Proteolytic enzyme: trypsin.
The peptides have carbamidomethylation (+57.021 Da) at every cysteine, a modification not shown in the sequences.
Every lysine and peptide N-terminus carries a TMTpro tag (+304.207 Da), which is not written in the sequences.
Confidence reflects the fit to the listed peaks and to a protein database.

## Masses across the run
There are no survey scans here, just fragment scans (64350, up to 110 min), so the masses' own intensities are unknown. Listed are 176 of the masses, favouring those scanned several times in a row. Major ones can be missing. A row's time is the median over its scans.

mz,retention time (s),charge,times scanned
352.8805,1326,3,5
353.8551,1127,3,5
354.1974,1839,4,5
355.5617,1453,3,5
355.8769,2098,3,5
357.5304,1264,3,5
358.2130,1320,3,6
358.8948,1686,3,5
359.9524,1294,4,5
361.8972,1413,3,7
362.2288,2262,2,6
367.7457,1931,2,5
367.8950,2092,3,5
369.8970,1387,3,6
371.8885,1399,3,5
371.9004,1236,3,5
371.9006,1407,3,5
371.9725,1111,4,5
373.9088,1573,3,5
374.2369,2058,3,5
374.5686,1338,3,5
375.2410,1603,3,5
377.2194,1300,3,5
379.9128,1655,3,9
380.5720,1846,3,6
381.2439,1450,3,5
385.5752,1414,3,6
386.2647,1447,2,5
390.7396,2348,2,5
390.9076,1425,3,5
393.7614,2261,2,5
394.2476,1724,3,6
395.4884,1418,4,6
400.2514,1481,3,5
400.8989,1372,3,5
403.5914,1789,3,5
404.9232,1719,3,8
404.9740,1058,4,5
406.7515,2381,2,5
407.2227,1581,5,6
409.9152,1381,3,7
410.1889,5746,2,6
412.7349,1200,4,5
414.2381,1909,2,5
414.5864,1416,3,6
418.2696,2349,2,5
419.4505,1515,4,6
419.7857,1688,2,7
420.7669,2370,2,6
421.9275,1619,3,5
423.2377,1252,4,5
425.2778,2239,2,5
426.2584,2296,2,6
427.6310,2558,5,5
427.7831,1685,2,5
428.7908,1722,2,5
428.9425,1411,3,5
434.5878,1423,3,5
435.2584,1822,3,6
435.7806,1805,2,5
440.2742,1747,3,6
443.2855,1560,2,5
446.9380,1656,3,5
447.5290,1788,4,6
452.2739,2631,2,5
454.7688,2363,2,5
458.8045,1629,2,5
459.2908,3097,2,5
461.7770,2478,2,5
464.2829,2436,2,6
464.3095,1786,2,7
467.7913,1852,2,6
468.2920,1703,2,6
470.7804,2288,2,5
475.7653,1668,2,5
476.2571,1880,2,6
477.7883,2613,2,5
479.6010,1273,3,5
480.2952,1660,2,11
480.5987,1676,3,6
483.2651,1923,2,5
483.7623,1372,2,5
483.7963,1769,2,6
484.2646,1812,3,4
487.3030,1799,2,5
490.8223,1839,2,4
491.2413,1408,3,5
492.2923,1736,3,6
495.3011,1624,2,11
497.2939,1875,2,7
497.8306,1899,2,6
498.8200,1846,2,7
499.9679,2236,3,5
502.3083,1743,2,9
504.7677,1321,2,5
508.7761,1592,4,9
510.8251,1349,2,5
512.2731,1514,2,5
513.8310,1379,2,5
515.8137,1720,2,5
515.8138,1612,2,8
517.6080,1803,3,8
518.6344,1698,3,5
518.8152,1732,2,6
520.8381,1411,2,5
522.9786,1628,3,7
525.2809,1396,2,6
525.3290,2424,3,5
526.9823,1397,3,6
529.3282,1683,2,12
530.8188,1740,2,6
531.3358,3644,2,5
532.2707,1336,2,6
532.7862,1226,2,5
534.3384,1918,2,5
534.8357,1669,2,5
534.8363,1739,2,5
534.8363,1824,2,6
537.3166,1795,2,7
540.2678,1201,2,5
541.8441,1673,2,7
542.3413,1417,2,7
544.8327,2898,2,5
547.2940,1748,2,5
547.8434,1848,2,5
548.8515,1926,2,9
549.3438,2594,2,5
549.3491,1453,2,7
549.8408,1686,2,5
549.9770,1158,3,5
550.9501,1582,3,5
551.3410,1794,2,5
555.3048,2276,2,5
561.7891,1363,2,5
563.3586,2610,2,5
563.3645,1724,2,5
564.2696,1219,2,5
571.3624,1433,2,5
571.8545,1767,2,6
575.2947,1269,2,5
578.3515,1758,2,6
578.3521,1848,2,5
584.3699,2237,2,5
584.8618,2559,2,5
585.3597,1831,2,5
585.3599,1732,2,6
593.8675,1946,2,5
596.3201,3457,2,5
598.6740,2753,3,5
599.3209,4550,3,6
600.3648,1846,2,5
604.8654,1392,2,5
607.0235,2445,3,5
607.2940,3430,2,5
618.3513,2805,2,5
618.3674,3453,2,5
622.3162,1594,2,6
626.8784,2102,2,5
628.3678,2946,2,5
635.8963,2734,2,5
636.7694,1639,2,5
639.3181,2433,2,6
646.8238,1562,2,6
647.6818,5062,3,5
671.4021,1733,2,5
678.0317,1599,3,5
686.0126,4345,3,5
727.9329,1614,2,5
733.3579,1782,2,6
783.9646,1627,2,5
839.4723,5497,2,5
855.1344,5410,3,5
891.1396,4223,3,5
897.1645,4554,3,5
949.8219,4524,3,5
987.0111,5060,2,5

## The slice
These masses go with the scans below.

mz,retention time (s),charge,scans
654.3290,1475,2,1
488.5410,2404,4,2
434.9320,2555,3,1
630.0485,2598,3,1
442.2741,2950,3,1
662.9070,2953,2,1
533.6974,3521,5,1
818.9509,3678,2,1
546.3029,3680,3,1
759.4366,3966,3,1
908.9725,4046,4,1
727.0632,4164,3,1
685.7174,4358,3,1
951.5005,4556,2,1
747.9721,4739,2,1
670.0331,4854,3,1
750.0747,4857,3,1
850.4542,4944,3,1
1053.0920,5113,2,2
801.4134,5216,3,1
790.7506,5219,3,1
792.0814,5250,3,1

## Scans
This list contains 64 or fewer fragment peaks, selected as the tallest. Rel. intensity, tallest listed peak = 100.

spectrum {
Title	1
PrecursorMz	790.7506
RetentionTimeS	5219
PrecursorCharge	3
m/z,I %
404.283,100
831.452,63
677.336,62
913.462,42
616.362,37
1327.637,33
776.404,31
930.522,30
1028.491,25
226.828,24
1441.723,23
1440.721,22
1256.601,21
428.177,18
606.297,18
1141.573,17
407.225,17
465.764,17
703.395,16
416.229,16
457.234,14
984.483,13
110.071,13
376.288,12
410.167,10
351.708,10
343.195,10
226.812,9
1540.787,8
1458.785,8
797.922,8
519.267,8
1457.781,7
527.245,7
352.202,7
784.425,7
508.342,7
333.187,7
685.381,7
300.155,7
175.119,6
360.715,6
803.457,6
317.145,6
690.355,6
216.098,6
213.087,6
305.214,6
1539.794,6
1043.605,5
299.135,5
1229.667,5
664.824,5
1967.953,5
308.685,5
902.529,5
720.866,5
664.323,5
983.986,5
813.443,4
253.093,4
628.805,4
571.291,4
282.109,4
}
Suggested sequence: VPDSQVLADLDHVASWASR
Match probability: 0.99
Lower-ranked matches: n/a
Peaks accounted for:
110.071  immonium H
175.119  y1
213.087  PD internal
216.098  SQ internal
253.093  DH internal
300.155  LAD internal
305.214  whole tag
333.187  y3
376.288  a1
404.283  b1
428.177  PDSQ internal
457.234  y8++
519.267  y4
527.245  PDSQV internal
571.291  y10++
606.297  y5
616.362  b3
628.805  y11++
664.323  y12++
664.824  y12++ M+1
677.336  y6
685.381  b4-H2O
703.395  b4
720.866  y13++
776.404  y7
797.922  b12++
803.457  a5
813.443  b5-H2O
831.452  b5
902.529  a6
913.462  y8
930.522  b6
983.986  y18++
1028.491  y9
1043.605  b7
1141.573  y10
1229.667  b9
1256.601  y11
1327.637  y12
1440.721  y13
1441.723  y13 M+1
1457.781  b11
1458.785  b11 M+1
1539.794  y14
1540.787  y14 M+1

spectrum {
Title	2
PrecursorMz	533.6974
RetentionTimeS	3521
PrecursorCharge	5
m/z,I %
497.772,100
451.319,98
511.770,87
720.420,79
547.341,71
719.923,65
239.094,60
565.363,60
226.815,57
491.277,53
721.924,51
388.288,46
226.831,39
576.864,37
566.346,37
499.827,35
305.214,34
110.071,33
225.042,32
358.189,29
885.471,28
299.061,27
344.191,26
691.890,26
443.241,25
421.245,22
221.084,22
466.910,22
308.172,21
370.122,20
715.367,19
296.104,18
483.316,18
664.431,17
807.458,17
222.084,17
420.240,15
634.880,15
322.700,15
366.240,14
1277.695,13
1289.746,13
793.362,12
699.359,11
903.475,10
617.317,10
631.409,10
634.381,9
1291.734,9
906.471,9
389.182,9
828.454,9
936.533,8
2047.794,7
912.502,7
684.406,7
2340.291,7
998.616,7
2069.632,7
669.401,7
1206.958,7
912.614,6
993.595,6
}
Suggested sequence: ADSHLGHLFDDGPKDK
Match probability: 0.99
Lower-ranked matches: n/a
Peaks accounted for:
110.071  immonium H
305.214  whole tag
308.172  HLG internal
358.189  b4++
443.241  b6++
451.319  y1
491.277  b2
499.827  y3++
511.770  b7++
566.346  y2
576.864  y5++
634.381  y6++
691.890  y7++
699.359  b10++
715.367  b4
828.454  b5
885.471  b6

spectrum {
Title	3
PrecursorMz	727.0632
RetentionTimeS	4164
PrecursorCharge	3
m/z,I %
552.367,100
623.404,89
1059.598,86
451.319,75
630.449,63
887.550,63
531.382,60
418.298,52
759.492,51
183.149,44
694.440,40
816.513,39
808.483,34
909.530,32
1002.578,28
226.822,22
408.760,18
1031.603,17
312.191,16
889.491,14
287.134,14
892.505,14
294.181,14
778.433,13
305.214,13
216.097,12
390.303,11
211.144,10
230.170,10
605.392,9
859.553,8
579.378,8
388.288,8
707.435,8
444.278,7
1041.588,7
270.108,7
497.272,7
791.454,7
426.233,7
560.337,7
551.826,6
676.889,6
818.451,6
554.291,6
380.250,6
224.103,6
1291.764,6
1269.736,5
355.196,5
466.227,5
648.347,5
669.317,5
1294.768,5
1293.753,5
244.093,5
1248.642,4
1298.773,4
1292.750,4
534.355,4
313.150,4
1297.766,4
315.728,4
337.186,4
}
Suggested sequence: EELAAALMDSHQQK
Match probability: 0.90
Lower-ranked matches: n/a
Peaks accounted for:
305.214  whole tag
451.319  y1
579.378  y2
707.435  y3
818.451  b5
889.491  b6
1002.578  b7
1248.642  b9

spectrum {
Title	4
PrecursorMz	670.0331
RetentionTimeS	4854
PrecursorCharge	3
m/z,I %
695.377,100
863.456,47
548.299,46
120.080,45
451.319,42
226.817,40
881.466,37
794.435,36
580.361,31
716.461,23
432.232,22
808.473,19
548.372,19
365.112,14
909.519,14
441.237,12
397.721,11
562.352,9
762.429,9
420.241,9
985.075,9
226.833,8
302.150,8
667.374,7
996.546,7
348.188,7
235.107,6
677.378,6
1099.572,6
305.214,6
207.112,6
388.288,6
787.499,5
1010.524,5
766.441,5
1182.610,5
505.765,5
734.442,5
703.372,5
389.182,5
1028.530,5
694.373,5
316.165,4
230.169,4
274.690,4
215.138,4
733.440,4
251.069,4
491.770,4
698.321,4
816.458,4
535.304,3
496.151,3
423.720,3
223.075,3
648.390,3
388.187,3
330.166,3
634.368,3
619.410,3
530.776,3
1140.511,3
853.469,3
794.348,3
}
Suggested sequence: DQFVSFATLDEK
Match probability: 0.99
Lower-ranked matches: n/a
Peaks accounted for:
120.080  immonium F
207.112  SF-CO internal
215.138  TL internal
235.107  SF internal
305.214  whole tag
330.166  TLD internal
420.241  b1
451.319  y1
548.299  b2
562.352  y2-H2O
580.361  y2
667.374  a3
677.378  y3-H2O
766.441  a4
794.435  b4
808.473  y4
853.469  a5
863.456  b5-H2O
881.466  b5
909.519  y5
1010.524  b6-H2O
1028.530  b6
1099.572  b7
1182.610  b8-H2O

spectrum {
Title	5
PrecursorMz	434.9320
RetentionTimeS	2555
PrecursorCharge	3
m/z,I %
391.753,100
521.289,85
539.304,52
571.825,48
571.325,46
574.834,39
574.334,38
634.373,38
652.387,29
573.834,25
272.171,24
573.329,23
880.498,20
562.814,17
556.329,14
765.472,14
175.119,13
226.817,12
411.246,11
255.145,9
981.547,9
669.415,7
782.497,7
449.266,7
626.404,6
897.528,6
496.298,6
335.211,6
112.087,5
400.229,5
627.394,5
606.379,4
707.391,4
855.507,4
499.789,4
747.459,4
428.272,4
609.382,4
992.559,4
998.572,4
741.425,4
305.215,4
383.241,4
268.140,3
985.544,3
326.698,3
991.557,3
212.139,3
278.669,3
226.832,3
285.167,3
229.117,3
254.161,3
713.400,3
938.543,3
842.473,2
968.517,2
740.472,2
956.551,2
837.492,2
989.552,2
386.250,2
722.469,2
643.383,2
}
Suggested sequence: TDLIQRPR
Match probability: 0.99
Lower-ranked matches: n/a
Peaks accounted for:
112.087  immonium R-NH3
175.119  y1
229.117  DL internal
254.161  y2-H2O
255.145  y2-NH3
272.171  y2
278.669  y4++
285.167  QR internal
305.215  whole tag
326.698  y5-NH3++
335.211  y5++
383.241  y6-NH3++
391.753  y6++
411.246  y3-NH3
428.272  y3
449.266  y7++
521.289  b2
539.304  y4-NH3
556.329  y4
606.379  a3
634.373  b3
652.387  y5-NH3
669.415  y5
747.459  b4
765.472  y6-NH3
782.497  y6
880.498  y7-NH3
897.528  y7

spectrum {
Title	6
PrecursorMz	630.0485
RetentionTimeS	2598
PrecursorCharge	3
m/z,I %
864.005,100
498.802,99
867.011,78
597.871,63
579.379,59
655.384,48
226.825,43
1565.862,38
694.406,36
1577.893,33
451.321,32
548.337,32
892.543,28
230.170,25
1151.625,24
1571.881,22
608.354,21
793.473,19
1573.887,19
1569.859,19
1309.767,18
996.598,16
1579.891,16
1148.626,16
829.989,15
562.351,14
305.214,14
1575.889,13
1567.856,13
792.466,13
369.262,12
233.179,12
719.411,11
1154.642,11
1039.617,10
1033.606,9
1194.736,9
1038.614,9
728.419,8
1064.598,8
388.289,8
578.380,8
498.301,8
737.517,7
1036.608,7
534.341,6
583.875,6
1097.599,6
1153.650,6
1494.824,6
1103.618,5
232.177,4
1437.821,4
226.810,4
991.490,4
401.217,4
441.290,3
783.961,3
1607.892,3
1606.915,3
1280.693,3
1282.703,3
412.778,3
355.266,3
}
Suggested sequence: KSGDVVDQK
Match probability: 0.99
Lower-ranked matches: n/a
Peaks accounted for:
305.214  whole tag
369.262  b1++
412.778  b2++
441.290  b3++
451.321  y1
498.802  b4++
548.337  b5++
562.351  y2-NH3
579.379  y2
597.871  b6++
655.384  b7++
694.406  y3
719.411  b8++
737.517  b1
793.473  y4
892.543  y5
996.598  b4
1064.598  y7
1151.625  y8
1194.736  b6
1309.767  b7
1437.821  b8

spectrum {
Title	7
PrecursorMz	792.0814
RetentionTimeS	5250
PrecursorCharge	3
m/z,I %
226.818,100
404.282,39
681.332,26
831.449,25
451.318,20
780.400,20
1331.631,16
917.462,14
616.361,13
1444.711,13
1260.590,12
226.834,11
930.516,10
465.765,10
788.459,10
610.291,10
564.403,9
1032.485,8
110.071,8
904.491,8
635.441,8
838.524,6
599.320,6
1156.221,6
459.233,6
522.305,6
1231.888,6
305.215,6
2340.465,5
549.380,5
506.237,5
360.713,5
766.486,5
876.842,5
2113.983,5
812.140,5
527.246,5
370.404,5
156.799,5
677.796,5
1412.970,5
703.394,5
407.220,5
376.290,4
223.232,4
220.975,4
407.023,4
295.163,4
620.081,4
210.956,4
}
Compared with scan 1, the neutral mass is about 3.99 Da heavier. Shared peaks include scan 1's b1, b3, b4, b5 and b6. Moved by the same mass, divided by the ion's charge: scan 1's y5 to 610.291, y6 to 681.332, y7 to 780.400, y8 to 917.462, y8++ to 459.233.
Suggested sequence: VPDSQVLADLDHVASW[Trp->Kynurenin]ASR
Match probability: 0.85
Lower-ranked matches: n/a
Peaks accounted for:
110.071  immonium H
305.215  whole tag
376.290  a1
404.282  b1
459.233  y8++
506.237  y4-NH3
527.246  PDSQV internal
610.291  y5
616.361  b3
681.332  y6
703.394  b4
780.400  y7
831.449  b5
917.462  y8
930.516  b6
1032.485  y9
1260.590  y11
1331.631  y12
1444.711  y13

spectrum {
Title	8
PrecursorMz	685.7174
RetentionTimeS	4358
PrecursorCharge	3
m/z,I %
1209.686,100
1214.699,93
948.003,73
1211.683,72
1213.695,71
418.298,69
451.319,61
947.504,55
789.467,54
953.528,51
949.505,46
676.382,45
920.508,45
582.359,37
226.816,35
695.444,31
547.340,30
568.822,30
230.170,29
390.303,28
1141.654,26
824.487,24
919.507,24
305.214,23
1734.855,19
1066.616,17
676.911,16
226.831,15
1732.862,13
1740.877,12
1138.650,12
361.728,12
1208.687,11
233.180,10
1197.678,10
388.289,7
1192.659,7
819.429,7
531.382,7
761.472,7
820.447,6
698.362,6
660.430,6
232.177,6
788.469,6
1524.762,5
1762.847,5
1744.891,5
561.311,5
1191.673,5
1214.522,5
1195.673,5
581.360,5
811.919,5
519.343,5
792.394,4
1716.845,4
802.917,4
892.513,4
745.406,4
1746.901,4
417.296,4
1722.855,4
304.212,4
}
Suggested sequence: LIESGDWLDRDK
Match probability: 0.99
Lower-ranked matches: n/a
Peaks accounted for:
305.214  whole tag
361.728  y3++
390.303  a1
418.298  b1
451.319  y1
531.382  b2
568.822  y6++
660.430  b3
698.362  y9++
745.406  b10++
802.917  b11++
819.429  y11++
820.447  y4-NH3
919.507  b6
1524.762  y10

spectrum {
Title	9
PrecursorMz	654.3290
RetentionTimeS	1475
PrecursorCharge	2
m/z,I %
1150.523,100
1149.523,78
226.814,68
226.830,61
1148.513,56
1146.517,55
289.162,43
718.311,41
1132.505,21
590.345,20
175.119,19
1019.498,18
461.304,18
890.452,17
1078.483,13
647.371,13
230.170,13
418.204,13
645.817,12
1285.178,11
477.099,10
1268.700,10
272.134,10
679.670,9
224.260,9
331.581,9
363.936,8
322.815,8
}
Suggested sequence: GVEGNEENR
Match probability: 0.99
Lower-ranked matches: n/a
Peaks accounted for:
175.119  y1
272.134  y2-NH3
289.162  y2
418.204  y3
461.304  b2
590.345  b3
645.817  precursor-NH3++
647.371  b4
718.311  y6
890.452  b6
1019.498  b7

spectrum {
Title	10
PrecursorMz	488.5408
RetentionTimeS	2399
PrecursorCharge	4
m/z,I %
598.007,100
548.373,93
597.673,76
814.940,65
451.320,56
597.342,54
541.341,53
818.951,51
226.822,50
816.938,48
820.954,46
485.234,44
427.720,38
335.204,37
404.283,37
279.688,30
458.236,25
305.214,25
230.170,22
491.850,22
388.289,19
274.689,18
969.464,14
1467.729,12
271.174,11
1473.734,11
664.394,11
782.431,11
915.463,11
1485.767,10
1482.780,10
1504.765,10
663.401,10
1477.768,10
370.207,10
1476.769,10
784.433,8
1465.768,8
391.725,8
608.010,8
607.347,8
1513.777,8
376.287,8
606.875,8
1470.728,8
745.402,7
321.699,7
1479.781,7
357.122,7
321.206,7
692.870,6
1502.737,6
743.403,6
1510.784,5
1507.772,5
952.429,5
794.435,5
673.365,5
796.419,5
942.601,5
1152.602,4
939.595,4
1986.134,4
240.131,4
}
Suggested sequence: YRDDDKVK
Match probability: 0.99
Lower-ranked matches: n/a
Peaks accounted for:
305.214  whole tag
370.207  b3++
427.720  b4++
451.320  y1
485.234  b5++
491.850  y3++
606.875  y5++
607.347  b2-NH3
664.394  y6++
692.870  b6-NH3++
952.429  b5-NH3
969.464  b5

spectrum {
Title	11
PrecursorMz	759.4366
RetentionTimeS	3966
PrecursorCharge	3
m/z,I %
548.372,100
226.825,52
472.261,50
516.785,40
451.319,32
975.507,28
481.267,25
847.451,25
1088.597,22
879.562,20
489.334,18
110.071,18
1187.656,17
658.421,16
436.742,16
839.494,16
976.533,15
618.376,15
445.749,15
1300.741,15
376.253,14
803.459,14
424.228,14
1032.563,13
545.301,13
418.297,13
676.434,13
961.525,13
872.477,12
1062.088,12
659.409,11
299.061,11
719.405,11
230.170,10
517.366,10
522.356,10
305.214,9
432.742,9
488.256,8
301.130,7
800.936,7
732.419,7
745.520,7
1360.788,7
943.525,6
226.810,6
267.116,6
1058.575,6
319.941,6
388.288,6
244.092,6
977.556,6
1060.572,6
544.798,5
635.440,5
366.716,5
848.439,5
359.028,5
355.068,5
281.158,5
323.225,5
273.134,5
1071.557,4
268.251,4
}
Suggested sequence: ALENDQLVIHYQPK
Match probability: 0.99
Lower-ranked matches: n/a
Peaks accounted for:
110.071  immonium H
244.092  EN internal
273.134  HY-CO internal
301.130  HY internal
305.214  whole tag
376.253  b1
451.319  y1
489.334  b2
548.372  y2
618.376  b3
658.421  y3-H2O
659.409  y3-NH3
676.434  y3
719.405  b10++
732.419  b4
800.936  b11++
839.494  y4
847.451  b5
975.507  b6
1071.557  b7-NH3
1088.597  b7
1187.656  b8
1300.741  b9

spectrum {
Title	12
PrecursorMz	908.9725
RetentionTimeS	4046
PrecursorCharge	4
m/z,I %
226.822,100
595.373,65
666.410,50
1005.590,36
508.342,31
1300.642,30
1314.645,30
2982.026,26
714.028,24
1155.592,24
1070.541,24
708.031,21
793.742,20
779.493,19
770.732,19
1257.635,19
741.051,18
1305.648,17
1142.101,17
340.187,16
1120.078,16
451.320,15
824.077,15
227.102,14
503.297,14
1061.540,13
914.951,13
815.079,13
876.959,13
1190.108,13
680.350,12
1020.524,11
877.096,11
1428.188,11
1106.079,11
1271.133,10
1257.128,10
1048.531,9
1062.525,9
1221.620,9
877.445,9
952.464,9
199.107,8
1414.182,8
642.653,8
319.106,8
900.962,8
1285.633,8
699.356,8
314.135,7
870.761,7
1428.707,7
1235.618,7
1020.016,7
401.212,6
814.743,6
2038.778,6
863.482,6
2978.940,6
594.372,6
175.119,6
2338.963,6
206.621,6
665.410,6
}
Suggested sequence: YRDERYPTQSPMPLTVACASPELASGK
Match probability: 0.99
Lower-ranked matches: n/a
Peaks accounted for:
199.107  PT internal
227.102  PE internal
314.135  SPE internal
319.106  CAS internal
340.187  PEL internal
451.320  y1
503.297  y7++
508.342  y2
595.373  y3
642.653  b13+++
666.410  y4
680.350  b14+++
714.028  b15+++
770.732  b17+++
779.493  y5
824.077  b18+++
914.951  b12++
1005.590  y7
1020.016  b14++
1020.524  b14++ M+1
1070.541  b15++
1120.078  b16++
1155.592  b17++
1235.618  b18++
1271.133  b19++
1305.648  b20-H2O++
1314.645  b20++

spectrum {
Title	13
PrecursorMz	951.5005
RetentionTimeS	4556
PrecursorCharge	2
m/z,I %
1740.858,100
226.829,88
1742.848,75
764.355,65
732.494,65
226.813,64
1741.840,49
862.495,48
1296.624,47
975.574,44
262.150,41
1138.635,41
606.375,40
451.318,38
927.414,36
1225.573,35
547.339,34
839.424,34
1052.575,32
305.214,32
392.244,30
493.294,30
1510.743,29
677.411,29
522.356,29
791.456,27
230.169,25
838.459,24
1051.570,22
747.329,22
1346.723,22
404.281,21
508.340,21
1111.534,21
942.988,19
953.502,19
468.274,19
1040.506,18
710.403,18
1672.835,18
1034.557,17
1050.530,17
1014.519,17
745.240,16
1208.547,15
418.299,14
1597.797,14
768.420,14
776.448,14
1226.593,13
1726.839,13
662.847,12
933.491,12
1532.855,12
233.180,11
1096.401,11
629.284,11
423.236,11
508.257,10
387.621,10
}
Suggested sequence: STIANAIYPFEESR
Match probability: 0.99
Lower-ranked matches: n/a
Peaks accounted for:
262.150  y2
305.214  whole tag
392.244  b1
493.294  b2
606.375  b3
677.411  b4
747.329  y6-NH3
764.355  y6
791.456  b5
862.495  b6
927.414  y7
942.988  precursor-NH3++
975.574  b7
1040.506  y8
1111.534  y9
1138.635  b8
1208.547  y10-NH3
1225.573  y10
1296.624  y11
1510.743  y13

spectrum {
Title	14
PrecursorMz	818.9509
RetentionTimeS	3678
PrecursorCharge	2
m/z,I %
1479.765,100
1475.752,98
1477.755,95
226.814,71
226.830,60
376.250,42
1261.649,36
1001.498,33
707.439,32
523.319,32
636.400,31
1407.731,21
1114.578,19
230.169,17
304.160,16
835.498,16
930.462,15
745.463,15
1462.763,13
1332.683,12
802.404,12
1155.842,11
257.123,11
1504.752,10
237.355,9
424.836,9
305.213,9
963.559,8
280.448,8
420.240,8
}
Suggested sequence: AFLAQQQLEER
Match probability: 0.99
Lower-ranked matches: n/a
Peaks accounted for:
304.160  y2
305.213  whole tag
376.250  b1
523.319  b2
636.400  b3
707.439  b4
802.404  y6
835.498  b5
930.462  y7
963.559  b6
1001.498  y8
1114.578  y9
1261.649  y10

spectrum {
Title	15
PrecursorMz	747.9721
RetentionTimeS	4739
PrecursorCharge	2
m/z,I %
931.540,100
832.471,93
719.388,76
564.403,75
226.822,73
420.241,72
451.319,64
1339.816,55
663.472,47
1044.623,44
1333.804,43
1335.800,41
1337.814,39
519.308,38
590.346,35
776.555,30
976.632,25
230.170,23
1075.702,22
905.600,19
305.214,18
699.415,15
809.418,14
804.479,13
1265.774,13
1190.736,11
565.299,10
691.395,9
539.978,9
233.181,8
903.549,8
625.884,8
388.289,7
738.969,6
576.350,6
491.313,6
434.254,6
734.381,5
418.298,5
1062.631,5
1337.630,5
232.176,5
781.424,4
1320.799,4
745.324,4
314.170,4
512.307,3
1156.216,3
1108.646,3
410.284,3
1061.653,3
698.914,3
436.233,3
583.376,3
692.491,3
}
Suggested sequence: DVAELVLK
Match probability: 0.99
Lower-ranked matches: n/a
Peaks accounted for:
305.214  whole tag
314.170  AEL internal
420.241  b1
451.319  y1
491.313  a2
519.308  b2
564.403  y2
590.346  b3
663.472  y3
691.395  a4
719.388  b4
738.969  precursor-H2O++
776.555  y4
804.479  a5
832.471  b5
903.549  a6
905.600  y5
931.540  b6
976.632  y6
1044.623  b7
1075.702  y7

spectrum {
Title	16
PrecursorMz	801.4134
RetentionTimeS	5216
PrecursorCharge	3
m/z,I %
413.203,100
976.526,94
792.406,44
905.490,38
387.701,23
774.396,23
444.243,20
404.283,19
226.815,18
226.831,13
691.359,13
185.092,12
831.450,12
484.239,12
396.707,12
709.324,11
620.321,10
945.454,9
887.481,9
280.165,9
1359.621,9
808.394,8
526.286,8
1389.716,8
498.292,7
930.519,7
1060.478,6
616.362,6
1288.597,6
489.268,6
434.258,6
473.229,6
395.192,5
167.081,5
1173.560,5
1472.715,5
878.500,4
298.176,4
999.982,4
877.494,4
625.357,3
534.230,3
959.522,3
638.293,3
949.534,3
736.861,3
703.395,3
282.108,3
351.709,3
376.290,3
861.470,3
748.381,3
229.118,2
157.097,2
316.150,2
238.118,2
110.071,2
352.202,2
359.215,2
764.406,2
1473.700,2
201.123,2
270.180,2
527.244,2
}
Relative to scan 1, the neutral mass is about 31.99 Da heavier. The peaks in common include scan 1's b1, b3, b4, b5 and b6. Shifted by that mass, divided by the ion's charge: that scan's y5 to 638.293, y6 to 709.324, y7 to 808.394, y8 to 945.454, y8++ to 473.229.
Suggested sequence: VPDSQVLADLDHVASW[Dioxidation]ASR
Match probability: 0.85
Lower-ranked matches: n/a
Peaks accounted for:
110.071  immonium H
376.290  a1
404.283  b1
473.229  y8++
534.230  y4-NH3
616.362  b3
638.293  y5
703.395  b4
709.324  y6
736.861  y13++
808.394  y7
831.450  b5
930.519  b6
945.454  y8
999.982  y18++
1060.478  y9
1173.560  y10
1288.597  y11
1359.621  y12
1472.715  y13

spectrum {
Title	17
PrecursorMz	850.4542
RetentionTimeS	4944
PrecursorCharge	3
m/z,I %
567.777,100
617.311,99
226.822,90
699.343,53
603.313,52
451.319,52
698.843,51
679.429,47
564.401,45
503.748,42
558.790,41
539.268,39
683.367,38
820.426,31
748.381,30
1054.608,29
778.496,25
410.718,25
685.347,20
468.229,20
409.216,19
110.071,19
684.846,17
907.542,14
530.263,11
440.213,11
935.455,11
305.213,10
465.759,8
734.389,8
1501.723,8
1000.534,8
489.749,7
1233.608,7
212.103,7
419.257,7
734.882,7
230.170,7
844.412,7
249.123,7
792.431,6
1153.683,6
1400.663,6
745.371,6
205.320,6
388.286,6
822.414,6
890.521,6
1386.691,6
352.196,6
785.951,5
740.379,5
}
Suggested sequence: NTYHN[Deamidated]AAGVYVFEVDLK
Match probability: 0.99
Lower-ranked matches: n/a
Peaks accounted for:
110.071  immonium H
305.213  whole tag
410.718  b4++
419.257  b1
451.319  y1
468.229  b5++
503.748  b6++
530.263  b7-H2O++
539.268  b7++
564.401  y2
567.777  b8++
617.311  b9++
679.429  y3
683.367  b3
698.843  b10++
699.343  b10++ M+1
748.381  b11++
778.496  y4
792.431  a4
820.426  b4
890.521  y5-NH3
907.542  y5
935.455  b5
1054.608  y6
1153.683  y7
1233.608  b9

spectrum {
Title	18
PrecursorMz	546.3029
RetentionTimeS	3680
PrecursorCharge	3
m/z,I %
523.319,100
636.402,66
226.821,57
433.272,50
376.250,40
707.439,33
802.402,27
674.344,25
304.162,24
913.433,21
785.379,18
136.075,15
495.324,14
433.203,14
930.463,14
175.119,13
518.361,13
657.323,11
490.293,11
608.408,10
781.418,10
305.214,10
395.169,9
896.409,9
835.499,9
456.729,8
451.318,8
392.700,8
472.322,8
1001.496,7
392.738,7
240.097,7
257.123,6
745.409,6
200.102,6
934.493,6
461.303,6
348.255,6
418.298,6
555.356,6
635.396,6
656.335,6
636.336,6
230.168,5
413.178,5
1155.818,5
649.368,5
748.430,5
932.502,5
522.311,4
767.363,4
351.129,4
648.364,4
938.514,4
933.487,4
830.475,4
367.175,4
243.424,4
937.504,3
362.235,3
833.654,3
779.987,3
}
Same neutral mass as scan 14, in a different charge state and at about the same time. Recurring here: scan 14's b2, b3, b4, b5, y2, y6, y7 and y8.
Suggested sequence: AFLAQQQLEER
Match probability: 0.99
Lower-ranked matches: n/a
Peaks accounted for:
175.119  y1
200.102  AQ internal
257.123  QQ internal
304.162  y2
305.214  whole tag
348.255  a1
376.250  b1
392.700  y6-H2O++
433.203  y3
456.729  y7-H2O++
495.324  a2
523.319  b2
608.408  a3
636.402  b3
656.335  y5-H2O
657.323  y5-NH3
674.344  y5
707.439  b4
785.379  y6-NH3
802.402  y6
835.499  b5
913.433  y7-NH3
930.463  y7
1001.496  y8

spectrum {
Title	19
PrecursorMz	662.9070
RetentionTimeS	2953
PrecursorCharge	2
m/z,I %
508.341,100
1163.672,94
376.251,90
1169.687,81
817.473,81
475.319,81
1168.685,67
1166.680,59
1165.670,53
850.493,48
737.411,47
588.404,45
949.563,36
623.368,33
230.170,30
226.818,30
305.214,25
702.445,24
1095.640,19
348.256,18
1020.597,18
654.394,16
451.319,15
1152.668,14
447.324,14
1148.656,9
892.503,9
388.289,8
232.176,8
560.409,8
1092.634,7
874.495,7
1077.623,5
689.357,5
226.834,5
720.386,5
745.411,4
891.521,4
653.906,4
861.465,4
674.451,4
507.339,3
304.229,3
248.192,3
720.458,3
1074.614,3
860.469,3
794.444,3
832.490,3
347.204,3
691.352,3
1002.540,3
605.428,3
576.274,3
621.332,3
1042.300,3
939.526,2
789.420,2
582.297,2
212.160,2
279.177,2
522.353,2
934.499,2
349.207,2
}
Suggested sequence: AVLNDGK
Match probability: 0.99
Lower-ranked matches: n/a
Peaks accounted for:
305.214  whole tag
348.256  a1
376.251  b1
447.324  a2
451.319  y1
475.319  b2
508.341  y2
560.409  a3
588.404  b3
623.368  y3
653.906  precursor-H2O++
654.394  precursor-NH3++
674.451  a4
702.445  b4
720.386  y4-NH3
737.411  y4
817.473  b5
832.490  y5-H2O
850.493  y5
874.495  b6
949.563  y6

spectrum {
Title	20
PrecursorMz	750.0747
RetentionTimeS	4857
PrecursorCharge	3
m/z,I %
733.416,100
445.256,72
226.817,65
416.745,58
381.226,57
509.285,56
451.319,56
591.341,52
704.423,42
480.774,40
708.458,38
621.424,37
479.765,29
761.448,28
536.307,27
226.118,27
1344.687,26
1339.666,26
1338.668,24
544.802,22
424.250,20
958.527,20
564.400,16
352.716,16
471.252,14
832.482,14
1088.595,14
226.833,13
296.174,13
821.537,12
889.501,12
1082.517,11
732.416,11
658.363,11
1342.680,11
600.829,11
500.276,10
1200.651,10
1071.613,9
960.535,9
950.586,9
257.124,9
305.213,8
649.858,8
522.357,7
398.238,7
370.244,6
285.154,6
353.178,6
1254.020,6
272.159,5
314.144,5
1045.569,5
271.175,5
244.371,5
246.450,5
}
Suggested sequence: NTAIGAGAGALGGAVLTDGSTLG
Match probability: 0.90
Lower-ranked matches: n/a
Peaks accounted for:
272.159  y3-H2O
305.213  whole tag
591.341  b3
704.423  b4
761.448  b5
832.482  b6
889.501  b7
960.535  b8
1088.595  b10

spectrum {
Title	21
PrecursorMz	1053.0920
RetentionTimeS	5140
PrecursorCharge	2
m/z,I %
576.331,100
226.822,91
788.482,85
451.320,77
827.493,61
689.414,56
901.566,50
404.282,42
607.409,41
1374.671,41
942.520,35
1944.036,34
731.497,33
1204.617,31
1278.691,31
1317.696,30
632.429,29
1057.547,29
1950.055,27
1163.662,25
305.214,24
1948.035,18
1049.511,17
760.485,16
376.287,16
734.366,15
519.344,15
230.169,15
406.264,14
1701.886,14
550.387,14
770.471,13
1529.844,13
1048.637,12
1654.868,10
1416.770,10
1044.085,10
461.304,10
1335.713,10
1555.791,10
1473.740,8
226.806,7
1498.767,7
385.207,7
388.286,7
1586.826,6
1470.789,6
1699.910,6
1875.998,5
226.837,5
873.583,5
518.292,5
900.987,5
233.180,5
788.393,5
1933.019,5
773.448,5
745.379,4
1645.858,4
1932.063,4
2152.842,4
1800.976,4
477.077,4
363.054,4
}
Suggested sequence: VGDIVIFN[Deamidated]DGYGVK
Match probability: 0.99
Lower-ranked matches: n/a
Peaks accounted for:
305.214  whole tag
376.287  a1
385.207  GDIV internal
404.282  b1
451.320  y1
461.304  b2
550.387  y2
576.331  b3
607.409  y3
689.414  b4
760.485  a5
770.471  y4
788.482  b5
827.493  y5
901.566  b6
942.520  y6
1044.085  precursor-H2O++
1048.637  b7
1057.547  y7
1163.662  b8
1204.617  y8
1278.691  b9
1317.696  y9
1335.713  b10
1416.770  y10
1498.767  b11
1529.844  y11
1555.791  b12
1654.868  b13
1701.886  y13

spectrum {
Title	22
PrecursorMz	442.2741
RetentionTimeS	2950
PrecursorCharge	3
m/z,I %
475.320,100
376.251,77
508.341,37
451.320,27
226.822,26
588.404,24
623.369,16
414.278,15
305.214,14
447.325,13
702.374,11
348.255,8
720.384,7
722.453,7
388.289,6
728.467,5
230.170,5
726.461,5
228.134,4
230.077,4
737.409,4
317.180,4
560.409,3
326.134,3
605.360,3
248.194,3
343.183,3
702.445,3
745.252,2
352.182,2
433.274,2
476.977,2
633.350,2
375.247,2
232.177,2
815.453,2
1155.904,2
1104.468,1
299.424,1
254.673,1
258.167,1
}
The same neutral mass as scan 19, at another charge and at about the same time. The peaks in common include scan 19's b1, b2, b3, b4, y1, y2, y3 and y4.
Suggested sequence: AVLNDGK
Match probability: 0.99
Lower-ranked matches: n/a
Peaks accounted for:
228.134  LN internal
230.077  ND internal
254.673  y2++
305.214  whole tag
348.255  a1
376.251  b1
447.325  a2
451.320  y1
475.320  b2
508.341  y2
560.409  a3
588.404  b3
605.360  y3-H2O
623.369  y3
702.445  b4
720.384  y4-NH3
737.409  y4

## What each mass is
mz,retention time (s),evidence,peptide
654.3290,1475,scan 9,GVEGNEENR
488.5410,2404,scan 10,YRDDDKVK
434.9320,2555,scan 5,TDLIQRPR
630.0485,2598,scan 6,KSGDVVDQK
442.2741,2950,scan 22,AVLNDGK
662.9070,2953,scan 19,AVLNDGK
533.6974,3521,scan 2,ADSHLGHLFDDGPKDK
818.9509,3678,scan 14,AFLAQQQLEER
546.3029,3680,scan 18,AFLAQQQLEER
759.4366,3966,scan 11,ALENDQLVIHYQPK
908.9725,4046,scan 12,YRDERYPTQSPMPLTVACASPELASGK
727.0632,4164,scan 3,EELAAALMDSHQQK
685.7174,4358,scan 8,LIESGDWLDRDK
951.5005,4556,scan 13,STIANAIYPFEESR
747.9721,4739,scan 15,DVAELVLK
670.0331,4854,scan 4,DQFVSFATLDEK
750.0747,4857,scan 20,NTAIGAGAGALGGAVLTDGSTLG
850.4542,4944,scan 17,NTYHN[Deamidated]AAGVYVFEVDLK
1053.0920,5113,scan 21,VGDIVIFN[Deamidated]DGYGVK
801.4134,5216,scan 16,VPDSQVLADLDHVASW[Dioxidation]ASR
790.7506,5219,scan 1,VPDSQVLADLDHVASWASR
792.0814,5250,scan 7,VPDSQVLADLDHVASW[Trp->Kynurenin]ASR